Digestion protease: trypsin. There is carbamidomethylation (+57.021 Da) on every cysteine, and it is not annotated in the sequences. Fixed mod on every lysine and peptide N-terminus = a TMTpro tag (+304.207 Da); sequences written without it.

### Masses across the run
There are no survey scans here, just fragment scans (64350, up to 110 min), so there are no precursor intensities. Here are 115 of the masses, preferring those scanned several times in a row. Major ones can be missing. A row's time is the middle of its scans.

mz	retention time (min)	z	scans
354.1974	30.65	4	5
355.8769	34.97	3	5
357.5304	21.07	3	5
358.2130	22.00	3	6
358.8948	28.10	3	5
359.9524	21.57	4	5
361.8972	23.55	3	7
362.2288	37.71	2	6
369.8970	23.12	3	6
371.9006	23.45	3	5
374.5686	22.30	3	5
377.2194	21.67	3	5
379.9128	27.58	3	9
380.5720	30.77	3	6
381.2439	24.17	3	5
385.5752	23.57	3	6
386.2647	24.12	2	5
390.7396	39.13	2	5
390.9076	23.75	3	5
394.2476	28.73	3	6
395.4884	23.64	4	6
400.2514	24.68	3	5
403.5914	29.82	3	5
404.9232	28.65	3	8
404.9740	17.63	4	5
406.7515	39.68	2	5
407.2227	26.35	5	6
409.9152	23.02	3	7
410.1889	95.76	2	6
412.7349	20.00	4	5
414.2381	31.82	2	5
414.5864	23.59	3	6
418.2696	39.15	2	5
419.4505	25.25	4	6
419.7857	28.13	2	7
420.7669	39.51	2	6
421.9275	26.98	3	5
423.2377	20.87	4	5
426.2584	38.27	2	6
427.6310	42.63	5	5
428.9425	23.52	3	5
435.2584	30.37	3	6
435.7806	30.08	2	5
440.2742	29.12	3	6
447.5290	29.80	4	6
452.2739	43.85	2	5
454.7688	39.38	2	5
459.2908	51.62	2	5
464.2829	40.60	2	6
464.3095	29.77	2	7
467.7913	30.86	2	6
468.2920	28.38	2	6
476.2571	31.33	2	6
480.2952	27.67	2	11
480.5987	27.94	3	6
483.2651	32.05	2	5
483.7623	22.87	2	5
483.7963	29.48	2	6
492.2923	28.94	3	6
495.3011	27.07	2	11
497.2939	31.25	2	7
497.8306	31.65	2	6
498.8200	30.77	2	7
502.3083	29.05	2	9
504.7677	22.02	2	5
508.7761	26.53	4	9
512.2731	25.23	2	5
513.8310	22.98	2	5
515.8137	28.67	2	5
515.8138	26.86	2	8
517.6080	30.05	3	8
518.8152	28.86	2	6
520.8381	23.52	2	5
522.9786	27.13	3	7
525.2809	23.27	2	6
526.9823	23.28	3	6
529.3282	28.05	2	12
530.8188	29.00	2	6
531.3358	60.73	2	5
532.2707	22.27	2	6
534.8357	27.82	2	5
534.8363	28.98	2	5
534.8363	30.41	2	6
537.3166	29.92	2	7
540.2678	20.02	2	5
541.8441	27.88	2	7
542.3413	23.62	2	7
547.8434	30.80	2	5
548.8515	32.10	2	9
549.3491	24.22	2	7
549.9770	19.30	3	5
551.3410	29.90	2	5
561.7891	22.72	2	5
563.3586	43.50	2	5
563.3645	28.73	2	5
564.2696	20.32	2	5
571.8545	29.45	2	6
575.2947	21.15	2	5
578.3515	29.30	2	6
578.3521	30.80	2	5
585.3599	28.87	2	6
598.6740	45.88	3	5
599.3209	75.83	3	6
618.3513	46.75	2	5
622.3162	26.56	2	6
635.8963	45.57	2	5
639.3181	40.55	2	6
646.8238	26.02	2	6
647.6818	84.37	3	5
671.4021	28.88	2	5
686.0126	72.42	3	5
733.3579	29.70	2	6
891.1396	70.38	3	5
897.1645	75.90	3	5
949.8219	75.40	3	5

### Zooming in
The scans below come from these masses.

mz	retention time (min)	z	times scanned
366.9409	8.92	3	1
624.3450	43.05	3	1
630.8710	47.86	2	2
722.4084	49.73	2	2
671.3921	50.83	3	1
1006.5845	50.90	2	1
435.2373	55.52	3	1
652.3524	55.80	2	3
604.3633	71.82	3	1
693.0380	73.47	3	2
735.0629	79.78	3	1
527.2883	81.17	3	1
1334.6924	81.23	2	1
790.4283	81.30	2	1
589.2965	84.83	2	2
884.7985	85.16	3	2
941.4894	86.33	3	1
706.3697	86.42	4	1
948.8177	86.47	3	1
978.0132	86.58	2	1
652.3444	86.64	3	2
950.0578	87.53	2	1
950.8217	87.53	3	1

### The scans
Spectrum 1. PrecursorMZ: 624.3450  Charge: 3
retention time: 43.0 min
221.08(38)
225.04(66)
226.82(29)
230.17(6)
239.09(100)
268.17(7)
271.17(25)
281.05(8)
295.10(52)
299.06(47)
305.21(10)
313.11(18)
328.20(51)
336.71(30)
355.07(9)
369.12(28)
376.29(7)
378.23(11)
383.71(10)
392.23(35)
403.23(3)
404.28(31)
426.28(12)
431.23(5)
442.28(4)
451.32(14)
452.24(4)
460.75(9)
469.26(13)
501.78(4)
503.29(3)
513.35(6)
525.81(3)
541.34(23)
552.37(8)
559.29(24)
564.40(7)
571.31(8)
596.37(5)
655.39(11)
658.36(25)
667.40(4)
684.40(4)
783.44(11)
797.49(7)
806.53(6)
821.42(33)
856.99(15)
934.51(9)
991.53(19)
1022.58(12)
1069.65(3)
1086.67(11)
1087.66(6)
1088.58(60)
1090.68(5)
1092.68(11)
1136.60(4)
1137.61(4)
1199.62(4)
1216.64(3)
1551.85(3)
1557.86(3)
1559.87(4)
Potential peptides:
* VHNQPGLYVGQQAR: 99%
Ion assignments: 268.17 [PGL internal]; 271.17 [b2^2]; 305.21 [whole tag]; 328.20 [b3^2]; 376.29 [a1]; 383.71 [b4-17^2]; 392.23 [b4^2]; 404.28 [b1]; 431.23 [PGLY internal]; 460.75 [b6-17^2]; 469.26 [b6^2]; 513.35 [a2]; 525.81 [b7^2]; 541.34 [b2]; 559.29 [y5]; 655.39 [b3]; 658.36 [y6]; 783.44 [b4]; 821.42 [y7]; 934.51 [y8]; 991.53 [y9]; 1088.58 [y10]; 1199.62 [y11-17]; 1216.64 [y11]

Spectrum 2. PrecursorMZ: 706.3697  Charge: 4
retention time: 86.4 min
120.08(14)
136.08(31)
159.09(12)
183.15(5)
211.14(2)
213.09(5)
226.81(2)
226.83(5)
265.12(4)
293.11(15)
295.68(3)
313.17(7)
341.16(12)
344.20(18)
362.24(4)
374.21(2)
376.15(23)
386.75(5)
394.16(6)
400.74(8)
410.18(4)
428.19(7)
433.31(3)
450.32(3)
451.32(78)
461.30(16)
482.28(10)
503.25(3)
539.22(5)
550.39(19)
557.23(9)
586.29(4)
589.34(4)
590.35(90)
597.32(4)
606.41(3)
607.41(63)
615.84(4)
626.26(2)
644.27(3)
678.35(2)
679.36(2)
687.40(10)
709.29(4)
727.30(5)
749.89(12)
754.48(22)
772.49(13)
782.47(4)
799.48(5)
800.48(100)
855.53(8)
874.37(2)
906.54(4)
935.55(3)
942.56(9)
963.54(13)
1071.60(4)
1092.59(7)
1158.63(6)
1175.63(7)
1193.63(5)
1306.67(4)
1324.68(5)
Potential peptides:
* GVEPIYETMPGWSESTFGVK: 99%
Ion assignments: 120.08 [immonium F]; 136.08 [immonium Y]; 159.09 [immonium W]; 183.15 [PI-28 internal]; 211.14 [PI internal]; 265.12 [YE-28 internal]; 293.11 [YE internal]; 341.16 [PGW internal]; 362.24 [b1]; 374.21 [PIY internal]; 376.15 [YET-18 internal]; 394.16 [YET internal]; 428.19 [PGWS internal]; 433.31 [a2]; 451.32 [y1]; 461.30 [b2]; 503.25 [EPIY internal]; 550.39 [y2]; 557.23 [PGWSE internal]; 590.35 [b3]; 607.41 [y3]; 644.27 [PGWSES internal]; 687.40 [b4]; 749.89 [y11^2]; 754.48 [y4]; 772.49 [a5]; 782.47 [b5-18]; 800.48 [b5]; 855.53 [y5]; 935.55 [a6]; 942.56 [y6]; 963.54 [b6]; 1071.60 [y7]; 1092.59 [b7]; 1158.63 [y8]; 1175.63 [b8-18]; 1193.63 [b8]; 1306.67 [b9-18]; 1324.68 [b9]

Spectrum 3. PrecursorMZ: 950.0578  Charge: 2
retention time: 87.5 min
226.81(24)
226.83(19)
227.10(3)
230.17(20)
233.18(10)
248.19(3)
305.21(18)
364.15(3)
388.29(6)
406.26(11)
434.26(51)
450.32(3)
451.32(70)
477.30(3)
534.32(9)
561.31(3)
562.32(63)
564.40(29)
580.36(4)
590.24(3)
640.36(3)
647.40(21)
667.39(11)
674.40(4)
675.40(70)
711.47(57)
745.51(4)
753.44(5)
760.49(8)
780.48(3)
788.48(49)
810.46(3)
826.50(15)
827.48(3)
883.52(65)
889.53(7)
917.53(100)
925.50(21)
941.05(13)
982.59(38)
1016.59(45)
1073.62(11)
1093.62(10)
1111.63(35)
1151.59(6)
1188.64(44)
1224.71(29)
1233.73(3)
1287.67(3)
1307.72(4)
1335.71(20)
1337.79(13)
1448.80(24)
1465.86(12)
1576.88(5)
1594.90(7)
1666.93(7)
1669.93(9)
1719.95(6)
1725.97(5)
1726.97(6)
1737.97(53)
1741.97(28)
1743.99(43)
Potential peptides:
* EQLLEVGDFLK: 99%
Ion assignments: 305.21 [whole tag]; 406.26 [a1]; 434.26 [b1]; 451.32 [y1]; 534.32 [a2]; 562.32 [b2]; 564.40 [y2]; 647.40 [a3]; 675.40 [b3]; 711.47 [y3]; 760.49 [a4]; 788.48 [b4]; 826.50 [y4]; 883.52 [y5]; 889.53 [a5]; 917.53 [b5]; 941.05 [p-18^2]; 982.59 [y6]; 1016.59 [b6]; 1073.62 [b7]; 1093.62 [y7-18]; 1111.63 [y7]; 1188.64 [b8]; 1224.71 [y8]; 1307.72 [a9]; 1335.71 [b9]; 1337.79 [y9]; 1448.80 [b10]; 1465.86 [y10]

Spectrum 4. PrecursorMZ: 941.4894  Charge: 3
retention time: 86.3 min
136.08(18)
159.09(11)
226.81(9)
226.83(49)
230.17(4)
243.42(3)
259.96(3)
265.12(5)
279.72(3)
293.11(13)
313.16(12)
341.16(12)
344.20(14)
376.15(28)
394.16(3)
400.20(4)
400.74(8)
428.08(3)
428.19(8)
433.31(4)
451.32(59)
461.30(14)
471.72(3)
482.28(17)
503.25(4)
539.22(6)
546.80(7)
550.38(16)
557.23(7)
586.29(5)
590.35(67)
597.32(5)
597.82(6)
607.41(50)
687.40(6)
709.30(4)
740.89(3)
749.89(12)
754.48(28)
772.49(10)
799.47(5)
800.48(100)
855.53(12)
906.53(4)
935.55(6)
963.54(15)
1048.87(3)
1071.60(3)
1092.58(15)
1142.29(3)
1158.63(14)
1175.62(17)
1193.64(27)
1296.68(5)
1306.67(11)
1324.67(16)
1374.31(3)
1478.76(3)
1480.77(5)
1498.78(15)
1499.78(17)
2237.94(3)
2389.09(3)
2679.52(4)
The same neutral mass as scan 2, in a different charge state and at about the same time. Recurring here: that scan's y1, y2, y3, y4, y5, y7, y8 and y11^2.
Potential peptides:
* GVEPIYETMPGWSESTFGVK: 99%
Ion assignments: 136.08 [immonium Y]; 159.09 [immonium W]; 265.12 [YE-28 internal]; 293.11 [YE internal]; 341.16 [PGW internal]; 376.15 [YET-18 internal]; 394.16 [YET internal]; 428.19 [PGWS internal]; 433.31 [a2]; 451.32 [y1]; 461.30 [b2]; 503.25 [EPIY internal]; 550.38 [y2]; 557.23 [PGWSE internal]; 590.35 [b3]; 607.41 [y3]; 687.40 [b4]; 740.89 [y11-18^2]; 749.89 [y11^2]; 754.48 [y4]; 772.49 [a5]; 800.48 [b5]; 855.53 [y5]; 935.55 [a6]; 963.54 [b6]; 1071.60 [y7]; 1092.58 [b7]; 1158.63 [y8]; 1175.62 [b8-18]; 1193.64 [b8]; 1296.68 [a9]; 1306.67 [b9-18]; 1324.67 [b9]; 1478.76 [b11]; 1480.77 [y11-18]; 1498.78 [y11]; 1499.78 [y11 iso1]

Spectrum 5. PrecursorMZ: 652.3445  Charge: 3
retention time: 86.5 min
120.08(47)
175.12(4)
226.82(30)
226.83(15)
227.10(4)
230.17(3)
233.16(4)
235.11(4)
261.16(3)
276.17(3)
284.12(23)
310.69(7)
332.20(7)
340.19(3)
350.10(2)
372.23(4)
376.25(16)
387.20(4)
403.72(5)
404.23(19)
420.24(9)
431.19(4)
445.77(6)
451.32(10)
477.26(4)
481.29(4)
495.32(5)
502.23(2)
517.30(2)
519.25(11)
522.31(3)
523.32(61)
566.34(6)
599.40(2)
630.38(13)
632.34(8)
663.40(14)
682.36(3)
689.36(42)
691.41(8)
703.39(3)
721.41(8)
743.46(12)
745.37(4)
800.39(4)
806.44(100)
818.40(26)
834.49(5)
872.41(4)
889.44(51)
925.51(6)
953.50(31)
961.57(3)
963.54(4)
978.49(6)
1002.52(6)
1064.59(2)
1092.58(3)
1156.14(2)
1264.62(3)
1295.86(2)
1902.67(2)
Potential peptides:
* AFPADFIAEGLDQTR: 99%
Ion assignments: 120.08 [immonium F]; 175.12 [y1]; 233.16 [FI-28 internal]; 261.16 [FI internal]; 276.17 [y2]; 284.12 [PAD internal]; 376.25 [b1]; 387.20 [y3-17]; 404.23 [y3]; 431.19 [FPAD internal]; 495.32 [a2]; 502.23 [y4-17]; 519.25 [y4]; 523.32 [b2]; 632.34 [y5]; 689.36 [y6]; 691.41 [b4]; 800.39 [y7-18]; 806.44 [b5]; 818.40 [y7]; 872.41 [y8-17]; 889.44 [y8]; 925.51 [a6]; 953.50 [b6]; 1002.52 [y9]; 1264.62 [y11]
Probable second peptide in the scan: DPIIFAMANPEPEITPDK (4+), giving 451.32 [y1]; 517.30 [b2]; 566.34 [y2]; 630.38 [b3]; 663.40 [y3]; 743.46 [b4]; 961.57 [b6]

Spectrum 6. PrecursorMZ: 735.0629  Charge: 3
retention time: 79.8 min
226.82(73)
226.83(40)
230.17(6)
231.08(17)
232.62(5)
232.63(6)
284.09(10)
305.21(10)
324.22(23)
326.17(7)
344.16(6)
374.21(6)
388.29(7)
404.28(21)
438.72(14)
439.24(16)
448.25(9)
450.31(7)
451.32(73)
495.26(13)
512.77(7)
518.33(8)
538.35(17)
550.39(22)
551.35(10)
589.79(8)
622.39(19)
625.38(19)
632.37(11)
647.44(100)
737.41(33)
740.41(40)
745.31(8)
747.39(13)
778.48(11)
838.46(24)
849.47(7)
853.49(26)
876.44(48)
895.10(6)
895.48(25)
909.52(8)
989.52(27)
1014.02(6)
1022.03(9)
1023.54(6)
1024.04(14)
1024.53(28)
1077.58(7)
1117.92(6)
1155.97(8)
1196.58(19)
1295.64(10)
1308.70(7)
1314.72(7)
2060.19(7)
Potential peptides:
* VFADTGENGVMMPVK: 99%
Ion assignments: 305.21 [whole tag]; 324.22 [y3^2]; 404.28 [b1]; 451.32 [y1]; 550.39 [y2]; 551.35 [b2]; 622.39 [b3]; 647.44 [y3]; 737.41 [b4]; 778.48 [y4]; 838.46 [b5]; 895.48 [b6]; 909.52 [y5]; 1024.53 [b7]; 1308.70 [y9]

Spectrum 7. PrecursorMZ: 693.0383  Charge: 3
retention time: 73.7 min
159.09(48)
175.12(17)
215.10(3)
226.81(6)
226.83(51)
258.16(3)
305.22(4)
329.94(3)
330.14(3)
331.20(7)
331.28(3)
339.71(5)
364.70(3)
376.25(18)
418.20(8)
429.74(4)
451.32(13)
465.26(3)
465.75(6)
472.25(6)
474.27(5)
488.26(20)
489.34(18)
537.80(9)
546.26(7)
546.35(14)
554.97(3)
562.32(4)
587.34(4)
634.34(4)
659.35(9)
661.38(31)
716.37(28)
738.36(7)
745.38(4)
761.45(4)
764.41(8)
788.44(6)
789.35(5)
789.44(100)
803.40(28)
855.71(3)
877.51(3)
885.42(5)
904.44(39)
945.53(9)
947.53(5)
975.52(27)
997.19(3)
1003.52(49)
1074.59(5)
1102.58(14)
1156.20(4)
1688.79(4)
Potential peptides:
* AIGDQWVVTSGLQAGDR: 99%
Ion assignments: 159.09 [immonium W]; 175.12 [y1]; 305.22 [whole tag]; 330.14 [y3-17]; 376.25 [b1]; 418.20 [y4]; 489.34 [b2]; 546.26 [y5]; 546.35 [b3]; 659.35 [y6]; 661.38 [b4]; 716.37 [y7]; 761.45 [a5]; 789.44 [b5]; 803.40 [y8]; 904.44 [y9]; 947.53 [a6]; 975.52 [b6]; 1003.52 [y10]; 1074.59 [b7]; 1102.58 [y11]

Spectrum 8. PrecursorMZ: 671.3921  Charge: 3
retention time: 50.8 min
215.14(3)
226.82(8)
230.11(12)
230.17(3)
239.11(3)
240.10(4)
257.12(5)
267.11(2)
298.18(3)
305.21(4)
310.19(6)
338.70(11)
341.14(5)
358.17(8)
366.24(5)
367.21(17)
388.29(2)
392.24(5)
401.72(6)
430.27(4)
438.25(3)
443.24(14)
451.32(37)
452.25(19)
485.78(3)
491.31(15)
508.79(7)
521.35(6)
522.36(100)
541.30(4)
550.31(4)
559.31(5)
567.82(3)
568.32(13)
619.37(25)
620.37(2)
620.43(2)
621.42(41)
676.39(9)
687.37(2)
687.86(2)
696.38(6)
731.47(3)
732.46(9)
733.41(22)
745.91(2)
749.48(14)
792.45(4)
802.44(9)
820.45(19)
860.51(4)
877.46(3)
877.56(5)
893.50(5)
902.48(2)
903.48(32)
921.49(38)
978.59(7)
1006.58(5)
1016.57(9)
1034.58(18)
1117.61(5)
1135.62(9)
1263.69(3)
Potential peptides:
* SVQGGSTITQQVAK: 99%
Ion assignments: 215.14 [TI internal]; 230.11 [TQ internal]; 257.12 [QQ internal]; 305.21 [whole tag]; 358.17 [TQQ internal]; 392.24 [b1]; 451.32 [y1]; 491.31 [b2]; 522.36 [y2]; 619.37 [b3]; 621.42 [y3]; 676.39 [b4]; 731.47 [y4-18]; 732.46 [y4-17]; 733.41 [b5]; 749.48 [y4]; 792.45 [a6]; 802.44 [b6-18]; 820.45 [b6]; 860.51 [y5-17]; 893.50 [a7]; 903.48 [b7-18]; 921.49 [b7]; 978.59 [y6]; 1006.58 [p^2]; 1016.57 [b8-18]; 1034.58 [b8]; 1117.61 [b9-18]; 1135.62 [b9]; 1263.69 [b10]

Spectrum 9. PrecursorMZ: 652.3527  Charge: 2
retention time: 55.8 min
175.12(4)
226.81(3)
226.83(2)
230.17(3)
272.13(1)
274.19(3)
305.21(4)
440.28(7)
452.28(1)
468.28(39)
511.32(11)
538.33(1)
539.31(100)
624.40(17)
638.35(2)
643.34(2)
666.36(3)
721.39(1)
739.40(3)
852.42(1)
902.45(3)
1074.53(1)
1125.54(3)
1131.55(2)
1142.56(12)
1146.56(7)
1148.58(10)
Potential peptides:
* FGETYINR: 90%
Ion assignments: 175.12 [y1]; 272.13 [y2-17]; 305.21 [whole tag]; 452.28 [b1]; 638.35 [b3]; 643.34 [p-18^2]; 666.36 [y5]; 721.39 [b4-18]; 739.40 [b4]; 852.42 [y7]; 902.45 [b5]

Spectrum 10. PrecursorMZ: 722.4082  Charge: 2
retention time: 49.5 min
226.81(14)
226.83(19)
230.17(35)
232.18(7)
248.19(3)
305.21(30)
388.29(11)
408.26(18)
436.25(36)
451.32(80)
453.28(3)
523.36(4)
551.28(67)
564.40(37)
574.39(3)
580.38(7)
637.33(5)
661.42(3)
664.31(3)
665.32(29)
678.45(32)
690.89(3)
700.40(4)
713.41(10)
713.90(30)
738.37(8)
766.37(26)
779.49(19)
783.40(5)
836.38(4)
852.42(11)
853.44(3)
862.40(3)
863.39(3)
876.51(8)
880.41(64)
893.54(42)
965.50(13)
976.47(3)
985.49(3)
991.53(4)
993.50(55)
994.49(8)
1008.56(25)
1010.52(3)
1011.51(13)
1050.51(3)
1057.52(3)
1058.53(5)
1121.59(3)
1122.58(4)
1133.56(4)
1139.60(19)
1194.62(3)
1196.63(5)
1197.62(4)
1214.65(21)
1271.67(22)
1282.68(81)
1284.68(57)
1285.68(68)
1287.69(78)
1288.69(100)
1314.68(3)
Potential peptides:
* MDNTNLK: 99%
Ion assignments: 305.21 [whole tag]; 408.26 [a1]; 436.25 [b1]; 451.32 [y1]; 551.28 [b2]; 564.40 [y2]; 637.33 [a3]; 661.42 [y3-17]; 665.32 [b3]; 678.45 [y3]; 713.41 [p-18^2]; 713.90 [p-17^2]; 766.37 [b4]; 779.49 [y4]; 852.42 [a5]; 862.40 [b5-18]; 863.39 [b5-17]; 876.51 [y5-17]; 880.41 [b5]; 893.54 [y5]; 965.50 [a6]; 976.47 [b6-17]; 991.53 [y6-17]; 993.50 [b6]; 1008.56 [y6]

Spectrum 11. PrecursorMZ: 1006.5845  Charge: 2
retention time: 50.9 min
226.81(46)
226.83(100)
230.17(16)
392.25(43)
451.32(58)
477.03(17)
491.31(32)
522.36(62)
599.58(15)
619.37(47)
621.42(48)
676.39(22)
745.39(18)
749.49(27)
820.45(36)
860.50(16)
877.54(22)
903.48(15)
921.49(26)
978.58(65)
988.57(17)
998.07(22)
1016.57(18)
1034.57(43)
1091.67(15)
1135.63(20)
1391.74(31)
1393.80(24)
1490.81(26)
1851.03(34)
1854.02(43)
Same neutral mass as scan 8, at another charge and at about the same time. Recurring here: that scan's b7, b8, b9, y1, y2, y3, y4 and y6.
Potential peptides:
* SVQGGSTITQQVAK: 99%
Ion assignments: 392.25 [b1]; 451.32 [y1]; 491.31 [b2]; 522.36 [y2]; 619.37 [b3]; 621.42 [y3]; 676.39 [b4]; 749.49 [y4]; 820.45 [b6]; 877.54 [y5]; 903.48 [b7-18]; 921.49 [b7]; 978.58 [y6]; 998.07 [p-17^2]; 1016.57 [b8-18]; 1034.57 [b8]; 1091.67 [y7]; 1135.63 [b9]; 1391.74 [b11]; 1393.80 [y11]; 1490.81 [b12]

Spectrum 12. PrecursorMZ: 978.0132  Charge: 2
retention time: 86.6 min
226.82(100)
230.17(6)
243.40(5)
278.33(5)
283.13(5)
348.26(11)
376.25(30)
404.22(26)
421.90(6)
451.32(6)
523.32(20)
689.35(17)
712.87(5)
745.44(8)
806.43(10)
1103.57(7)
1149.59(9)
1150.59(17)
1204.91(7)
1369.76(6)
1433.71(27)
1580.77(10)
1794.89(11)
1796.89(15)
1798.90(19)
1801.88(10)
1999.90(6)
The same neutral mass as scan 5, in a different charge state and at about the same time. Shared peaks include that scan's b1, b2, b5, y3 and y6.
Potential peptides:
* AFPADFIAEGLDQTR: 90%
Ion assignments: 348.26 [a1]; 376.25 [b1]; 404.22 [y3]; 523.32 [b2]; 689.35 [y6]; 806.43 [b5]; 1149.59 [y10]

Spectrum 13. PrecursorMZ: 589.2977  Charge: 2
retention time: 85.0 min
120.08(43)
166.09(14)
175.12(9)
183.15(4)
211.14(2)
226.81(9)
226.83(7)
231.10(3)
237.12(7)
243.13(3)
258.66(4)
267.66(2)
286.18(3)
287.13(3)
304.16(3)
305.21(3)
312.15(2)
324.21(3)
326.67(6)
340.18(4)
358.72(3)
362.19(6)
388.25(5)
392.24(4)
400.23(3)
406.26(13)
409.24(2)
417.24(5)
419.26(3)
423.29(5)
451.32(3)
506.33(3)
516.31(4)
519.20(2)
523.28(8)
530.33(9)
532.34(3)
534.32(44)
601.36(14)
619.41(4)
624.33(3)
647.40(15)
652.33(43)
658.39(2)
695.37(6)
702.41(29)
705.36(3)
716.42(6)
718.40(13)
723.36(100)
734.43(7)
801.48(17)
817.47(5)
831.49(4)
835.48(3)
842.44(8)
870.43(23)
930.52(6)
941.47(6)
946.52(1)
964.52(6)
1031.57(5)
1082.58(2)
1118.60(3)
Potential peptides: unidentified
Part of the spectrum fits: TQLSTEVTALLER (3+), giving 175.12 [y1]; 304.16 [y2]; 417.24 [y3]; 530.33 [y4]; 534.32 [b2]; 601.36 [y5]; 647.40 [b3]; 702.41 [y6]; 734.43 [b4]; 801.48 [y7]; 835.48 [b5]; 930.52 [y8]; 964.52 [b6]; 1031.57 [y9]

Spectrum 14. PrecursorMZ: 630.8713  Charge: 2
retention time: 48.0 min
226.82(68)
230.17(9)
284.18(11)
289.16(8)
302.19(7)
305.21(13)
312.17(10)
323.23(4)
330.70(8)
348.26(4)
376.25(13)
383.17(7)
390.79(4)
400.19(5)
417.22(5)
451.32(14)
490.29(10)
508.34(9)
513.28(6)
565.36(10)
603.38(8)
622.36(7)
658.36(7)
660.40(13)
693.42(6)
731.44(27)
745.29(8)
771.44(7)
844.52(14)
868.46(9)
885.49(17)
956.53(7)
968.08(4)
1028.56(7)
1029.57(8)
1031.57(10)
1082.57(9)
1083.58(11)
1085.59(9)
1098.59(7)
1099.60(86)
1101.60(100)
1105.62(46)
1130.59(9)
Potential peptides:
* ANLGALQNR: 99%
Ion assignments: 289.16 [y2]; 305.21 [whole tag]; 348.26 [a1]; 376.25 [b1]; 400.19 [y3-17]; 417.22 [y3]; 490.29 [b2]; 513.28 [y4-17]; 603.38 [b3]; 622.36 [p-17^2]; 658.36 [y6]; 660.40 [b4]; 731.44 [b5]; 771.44 [y7]; 844.52 [b6]; 868.46 [y8-17]; 885.49 [y8]

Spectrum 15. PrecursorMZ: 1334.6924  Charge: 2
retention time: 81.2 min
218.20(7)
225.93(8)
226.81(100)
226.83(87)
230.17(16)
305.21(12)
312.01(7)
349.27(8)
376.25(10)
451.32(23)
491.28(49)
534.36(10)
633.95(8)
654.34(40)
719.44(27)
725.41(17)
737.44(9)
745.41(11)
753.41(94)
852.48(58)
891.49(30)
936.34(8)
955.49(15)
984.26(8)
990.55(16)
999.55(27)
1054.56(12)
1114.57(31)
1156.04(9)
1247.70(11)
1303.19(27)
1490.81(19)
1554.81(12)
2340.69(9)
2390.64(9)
Potential peptides:
* ADYVVFN(deam)GSVGSLVGDNAM(ox)K: 90%
Ion assignments: 305.21 [whole tag]; 376.25 [b1]; 451.32 [y1]; 491.28 [b2]; 534.36 [y2-64]; 654.34 [b3]; 719.44 [y4-64]; 725.41 [a4]; 753.41 [b4]; 852.48 [b5]; 891.49 [y6-64]; 955.49 [y6]; 990.55 [y7-64]; 999.55 [b6]; 1054.56 [y7]; 1114.57 [b7]; 1490.81 [y13-64]; 1554.81 [y13]

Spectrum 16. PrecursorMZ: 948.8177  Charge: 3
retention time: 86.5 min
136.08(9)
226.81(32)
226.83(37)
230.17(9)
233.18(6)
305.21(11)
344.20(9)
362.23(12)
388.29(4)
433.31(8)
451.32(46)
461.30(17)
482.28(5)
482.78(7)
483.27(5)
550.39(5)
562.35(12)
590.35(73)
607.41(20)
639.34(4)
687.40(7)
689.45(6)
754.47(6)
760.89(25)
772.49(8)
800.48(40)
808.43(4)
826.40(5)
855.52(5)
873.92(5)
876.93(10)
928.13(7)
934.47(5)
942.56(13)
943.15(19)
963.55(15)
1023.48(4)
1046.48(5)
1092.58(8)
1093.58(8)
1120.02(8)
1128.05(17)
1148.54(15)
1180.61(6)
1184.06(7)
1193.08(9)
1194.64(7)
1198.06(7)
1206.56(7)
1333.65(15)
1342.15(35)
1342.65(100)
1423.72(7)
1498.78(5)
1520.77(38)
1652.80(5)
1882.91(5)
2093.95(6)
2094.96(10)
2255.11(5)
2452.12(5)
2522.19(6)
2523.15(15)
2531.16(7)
Compared with scan 2, the neutral mass is about 21.98 Da heavier. Shared peaks include scan 2's b6, b7, y1, y2, y3, y4, y5 and y6. Moved by the same mass, divided by the ion's charge: scan 2's y7 to 1093.58, y8 to 1180.61, y11^2 to 760.89.
Potential peptides:
* GVEPIYETMPGWSESTFGVK with a sodium ion in place of a proton (+21.982 Da) (unlocalised): 90%
Ion assignments: 136.08 [immonium Y]; 305.21 [whole tag]; 362.23 [b1]; 433.31 [a2]; 451.32 [y1]; 461.30 [b2]; 550.39 [y2]; 562.35 [a3]; 590.35 [b3]; 607.41 [y3]; 687.40 [b4]; 754.47 [y4]; 760.89 [y11^2]; 772.49 [a5]; 800.48 [b5]; 826.40 [y12^2]; 855.52 [y5]; 876.93 [y13^2]; 942.56 [y6]; 943.15 [p-17^3]; 963.55 [b6]; 1092.58 [b7]; 1093.58 [y7]; 1128.05 [y17^2]; 1180.61 [y8]; 1184.06 [y18-17^2]; 1423.72 [y10]; 1520.77 [y11]; 2255.11 [y17]

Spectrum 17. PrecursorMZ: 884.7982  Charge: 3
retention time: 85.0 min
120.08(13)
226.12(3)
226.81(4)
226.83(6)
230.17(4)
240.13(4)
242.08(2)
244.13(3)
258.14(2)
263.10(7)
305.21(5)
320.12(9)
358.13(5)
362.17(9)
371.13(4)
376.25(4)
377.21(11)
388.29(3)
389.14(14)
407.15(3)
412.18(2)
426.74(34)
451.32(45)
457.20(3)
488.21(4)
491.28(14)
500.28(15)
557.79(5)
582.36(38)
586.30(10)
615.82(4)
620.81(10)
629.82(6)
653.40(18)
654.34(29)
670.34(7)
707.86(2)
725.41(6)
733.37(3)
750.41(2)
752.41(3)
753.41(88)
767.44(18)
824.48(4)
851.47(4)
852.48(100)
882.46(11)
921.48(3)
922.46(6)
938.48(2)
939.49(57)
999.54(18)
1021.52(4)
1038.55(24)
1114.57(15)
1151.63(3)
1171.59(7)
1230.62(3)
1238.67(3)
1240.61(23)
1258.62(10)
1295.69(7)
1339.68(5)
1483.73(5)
Against scan 15, the neutral mass is about 16.00 Da lighter. Shared peaks include that scan's b1, b2, b3, b4, b5, b6, b7 and y1. Moved by the same mass: that scan's y6 to 939.49, y7 to 1038.55.
Potential peptides:
* ADYVVFN(deam)GSVGSLVGDNAMK: 99%
Ion assignments: 120.08 [immonium F]; 226.12 [GSV-18 internal]; 240.13 [GSL-18 internal]; 244.13 [GSV internal]; 258.14 [GSL internal]; 263.10 [FN(deam) internal]; 305.21 [whole tag]; 320.12 [FN(deam)G internal]; 358.13 [GDNA internal]; 362.17 [VFN(deam) internal]; 376.25 [b1]; 407.15 [FN(deam)GS internal]; 451.32 [y1]; 491.28 [b2]; 582.36 [y2]; 653.40 [y3]; 654.34 [b3]; 725.41 [a4]; 750.41 [y4-17]; 753.41 [b4]; 767.44 [y4]; 824.48 [a5]; 852.48 [b5]; 882.46 [y5]; 921.48 [y6-18]; 922.46 [y6-17]; 939.49 [y6]; 999.54 [b6]; 1021.52 [y7-17]; 1038.55 [y7]; 1114.57 [b7]; 1151.63 [y8]; 1171.59 [b8]; 1230.62 [a9]; 1238.67 [y9]; 1240.61 [b9-18]; 1258.62 [b9]; 1295.69 [y10]; 1339.68 [b10-18]; 1483.73 [b12-18]

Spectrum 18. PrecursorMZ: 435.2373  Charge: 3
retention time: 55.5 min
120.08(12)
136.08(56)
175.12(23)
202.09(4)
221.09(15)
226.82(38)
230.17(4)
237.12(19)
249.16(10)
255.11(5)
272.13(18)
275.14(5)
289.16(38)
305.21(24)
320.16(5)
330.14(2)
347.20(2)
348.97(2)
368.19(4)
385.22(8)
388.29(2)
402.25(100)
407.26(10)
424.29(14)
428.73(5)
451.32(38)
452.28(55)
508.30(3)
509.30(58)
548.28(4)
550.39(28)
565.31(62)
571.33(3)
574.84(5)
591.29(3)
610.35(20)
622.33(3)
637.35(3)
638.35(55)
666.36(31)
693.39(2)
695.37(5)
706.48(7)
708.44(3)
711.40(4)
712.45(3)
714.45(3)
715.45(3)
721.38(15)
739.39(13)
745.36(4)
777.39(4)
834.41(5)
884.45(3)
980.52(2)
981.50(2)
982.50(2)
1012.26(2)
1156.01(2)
The same neutral mass as scan 9, in a different charge state and at about the same time. Shared peaks include that scan's b1, b3, b4, y1 and y5.
Potential peptides:
* FGETYINR: 99%
Ion assignments: 120.08 [immonium F]; 136.08 [immonium Y]; 175.12 [y1]; 272.13 [y2-17]; 289.16 [y2]; 305.21 [whole tag]; 385.22 [y3-17]; 402.25 [y3]; 424.29 [a1]; 452.28 [b1]; 509.30 [b2]; 548.28 [y4-17]; 565.31 [y4]; 610.35 [a3]; 638.35 [b3]; 666.36 [y5]; 711.40 [a4]; 721.38 [b4-18]; 739.39 [b4]; 777.39 [y6-18]; 834.41 [y7-18]; 884.45 [b5-18]

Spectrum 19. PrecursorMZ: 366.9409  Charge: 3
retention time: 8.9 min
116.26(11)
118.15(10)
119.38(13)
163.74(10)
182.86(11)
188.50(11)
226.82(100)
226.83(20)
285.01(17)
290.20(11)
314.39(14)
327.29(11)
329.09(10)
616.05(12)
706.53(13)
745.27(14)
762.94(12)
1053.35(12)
Potential peptides: no confident match

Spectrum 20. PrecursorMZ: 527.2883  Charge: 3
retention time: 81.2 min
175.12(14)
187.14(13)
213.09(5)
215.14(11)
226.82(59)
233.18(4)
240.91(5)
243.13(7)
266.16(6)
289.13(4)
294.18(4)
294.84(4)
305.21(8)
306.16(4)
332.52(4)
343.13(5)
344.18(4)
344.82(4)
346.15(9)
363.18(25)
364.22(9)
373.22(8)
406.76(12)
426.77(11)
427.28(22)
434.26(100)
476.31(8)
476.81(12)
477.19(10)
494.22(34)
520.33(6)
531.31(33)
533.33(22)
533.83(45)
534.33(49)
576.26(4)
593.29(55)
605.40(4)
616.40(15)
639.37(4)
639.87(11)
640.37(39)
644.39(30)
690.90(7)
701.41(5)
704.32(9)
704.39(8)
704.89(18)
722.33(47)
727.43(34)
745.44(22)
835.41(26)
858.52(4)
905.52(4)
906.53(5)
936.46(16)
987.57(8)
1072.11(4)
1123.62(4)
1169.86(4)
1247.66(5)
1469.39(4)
Potential peptides:
* EPLTLEVMGMR: 99%
Ion assignments: 175.12 [y1]; 187.14 [LT-28 internal]; 215.14 [LT internal]; 243.13 [LE internal]; 289.13 [y2-17]; 305.21 [whole tag]; 306.16 [y2]; 344.18 [TLE internal]; 346.15 [y3-17]; 363.18 [y3]; 434.26 [b1]; 477.19 [y4-17]; 494.22 [y4]; 531.31 [b2]; 576.26 [y5-17]; 593.29 [y5]; 616.40 [a3]; 644.39 [b3]; 704.32 [y6-18]; 722.33 [y6]; 727.43 [b4-18]; 745.44 [b4]; 835.41 [y7]; 858.52 [b5]; 936.46 [y8]; 987.57 [b6]

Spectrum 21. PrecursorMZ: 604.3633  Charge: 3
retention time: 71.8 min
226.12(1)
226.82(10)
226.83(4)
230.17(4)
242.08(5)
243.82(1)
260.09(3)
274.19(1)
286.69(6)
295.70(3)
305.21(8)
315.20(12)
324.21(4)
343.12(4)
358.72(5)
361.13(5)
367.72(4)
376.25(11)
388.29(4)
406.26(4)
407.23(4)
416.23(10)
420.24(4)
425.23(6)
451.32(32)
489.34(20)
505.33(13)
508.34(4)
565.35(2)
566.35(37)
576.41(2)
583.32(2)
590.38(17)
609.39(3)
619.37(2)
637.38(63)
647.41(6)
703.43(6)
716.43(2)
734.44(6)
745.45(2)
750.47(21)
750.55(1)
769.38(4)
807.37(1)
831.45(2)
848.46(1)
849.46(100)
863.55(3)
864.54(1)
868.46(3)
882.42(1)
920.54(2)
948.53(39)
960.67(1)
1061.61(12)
Potential peptides:
* ALTGSDVLIADK: 99%
Ion assignments: 242.08 [GSD-18 internal]; 260.09 [GSD internal]; 305.21 [whole tag]; 361.13 [TGSD internal]; 376.25 [b1]; 451.32 [y1]; 489.34 [b2]; 566.35 [y2]; 590.38 [b3]; 619.37 [y3-18]; 637.38 [y3]; 647.41 [b4]; 716.43 [b5-18]; 734.44 [b5]; 750.47 [y4]; 831.45 [b6-18]; 849.46 [b6]; 863.55 [y5]; 920.54 [a7]; 948.53 [b7]; 1061.61 [b8]

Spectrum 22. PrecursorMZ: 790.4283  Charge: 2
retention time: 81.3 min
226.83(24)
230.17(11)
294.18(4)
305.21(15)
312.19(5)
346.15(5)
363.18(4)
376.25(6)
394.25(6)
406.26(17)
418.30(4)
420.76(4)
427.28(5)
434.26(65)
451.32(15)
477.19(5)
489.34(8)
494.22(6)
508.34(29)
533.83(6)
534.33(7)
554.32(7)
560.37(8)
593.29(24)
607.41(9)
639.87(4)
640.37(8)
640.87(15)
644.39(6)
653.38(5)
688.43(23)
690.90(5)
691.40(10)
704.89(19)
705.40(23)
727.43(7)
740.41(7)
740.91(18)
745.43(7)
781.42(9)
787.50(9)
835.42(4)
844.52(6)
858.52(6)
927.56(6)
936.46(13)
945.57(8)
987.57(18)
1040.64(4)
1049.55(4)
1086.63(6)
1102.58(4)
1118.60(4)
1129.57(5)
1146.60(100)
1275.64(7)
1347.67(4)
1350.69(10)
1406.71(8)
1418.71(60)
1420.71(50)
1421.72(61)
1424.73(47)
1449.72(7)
The same neutral mass as scan 20, in a different charge state and at about the same time. Shared peaks include scan 20's b4, b5, b6, y3, y4, y5, y7 and y8.
Potential peptides:
* EPLTLEVMGMR: 99%
Ion assignments: 294.18 [PLT-18 internal]; 305.21 [whole tag]; 312.19 [PLT internal]; 346.15 [y3-17]; 363.18 [y3]; 406.26 [a1]; 434.26 [b1]; 477.19 [y4-17]; 494.22 [y4]; 554.32 [PLTLE internal]; 593.29 [y5]; 644.39 [b3]; 653.38 [PLTLEV internal]; 727.43 [b4-18]; 745.43 [b4]; 781.42 [p-18^2]; 835.42 [y7]; 858.52 [b5]; 936.46 [y8]; 987.57 [b6]; 1049.55 [y9]; 1086.63 [b7]; 1129.57 [y10-17]; 1146.60 [y10]

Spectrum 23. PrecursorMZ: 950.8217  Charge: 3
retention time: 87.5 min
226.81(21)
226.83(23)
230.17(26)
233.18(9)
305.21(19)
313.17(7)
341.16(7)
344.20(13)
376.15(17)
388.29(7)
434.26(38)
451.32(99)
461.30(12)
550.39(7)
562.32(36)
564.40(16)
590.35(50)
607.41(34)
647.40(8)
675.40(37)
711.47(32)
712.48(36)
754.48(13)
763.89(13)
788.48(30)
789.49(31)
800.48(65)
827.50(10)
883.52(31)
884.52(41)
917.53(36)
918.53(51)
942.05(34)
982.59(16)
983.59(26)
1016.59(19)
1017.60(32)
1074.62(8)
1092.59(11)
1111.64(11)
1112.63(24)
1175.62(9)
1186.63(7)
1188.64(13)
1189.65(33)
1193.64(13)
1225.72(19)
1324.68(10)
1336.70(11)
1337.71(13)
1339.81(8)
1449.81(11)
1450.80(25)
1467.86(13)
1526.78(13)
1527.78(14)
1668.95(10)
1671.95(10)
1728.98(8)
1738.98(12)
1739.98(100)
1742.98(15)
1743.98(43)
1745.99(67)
Compared with scan 2, the neutral mass is about 27.99 Da heavier. Shared peaks include that scan's b5, b7, b8, b9, y1, y2, y3 and y4. Moved by the same mass, divided by the ion's charge: scan 2's y5 to 883.52, y8 to 1186.63, y11^2 to 763.89.
Potential peptides:
* GVEPIYETMPGWSEST(fo)FGVK: 85%
* none of these: 15%
Ion assignments: 305.21 [whole tag]; 341.16 [PGW internal]; 451.32 [y1]; 461.30 [b2]; 550.39 [y2]; 590.35 [b3]; 607.41 [y3]; 754.48 [y4]; 763.89 [y11^2]; 800.48 [b5]; 883.52 [y5]; 1092.59 [b7]; 1175.62 [b8-18]; 1186.63 [y8]; 1193.64 [b8]; 1324.68 [b9]; 1526.78 [y11]; 1527.78 [y11 iso1]

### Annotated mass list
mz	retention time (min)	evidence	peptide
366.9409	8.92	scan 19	unassigned
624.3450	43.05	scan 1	VHNQPGLYVGQQAR
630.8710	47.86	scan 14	ANLGALQNR
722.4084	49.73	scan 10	MDNTNLK
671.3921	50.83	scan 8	SVQGGSTITQQVAK
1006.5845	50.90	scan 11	SVQGGSTITQQVAK
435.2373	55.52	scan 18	FGETYINR
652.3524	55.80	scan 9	FGETYINR
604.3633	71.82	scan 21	ALTGSDVLIADK
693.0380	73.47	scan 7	AIGDQWVVTSGLQAGDR
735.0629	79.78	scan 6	VFADTGENGVMMPVK
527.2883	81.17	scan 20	EPLTLEVMGMR
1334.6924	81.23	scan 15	ADYVVFN(deam)GSVGSLVGDNAM(ox)K
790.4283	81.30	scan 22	EPLTLEVMGMR
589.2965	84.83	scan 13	unassigned
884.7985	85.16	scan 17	ADYVVFN(deam)GSVGSLVGDNAMK
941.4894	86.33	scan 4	GVEPIYETMPGWSESTFGVK
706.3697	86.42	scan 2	GVEPIYETMPGWSESTFGVK
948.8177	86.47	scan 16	GVEPIYETMPGWSESTFGVK with a sodium ion in place of a proton (+21.982 Da); the site is not settled
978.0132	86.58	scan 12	AFPADFIAEGLDQTR
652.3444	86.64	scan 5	AFPADFIAEGLDQTR
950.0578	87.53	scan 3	EQLLEVGDFLK
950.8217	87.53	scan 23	GVEPIYETMPGWSEST(fo)FGVK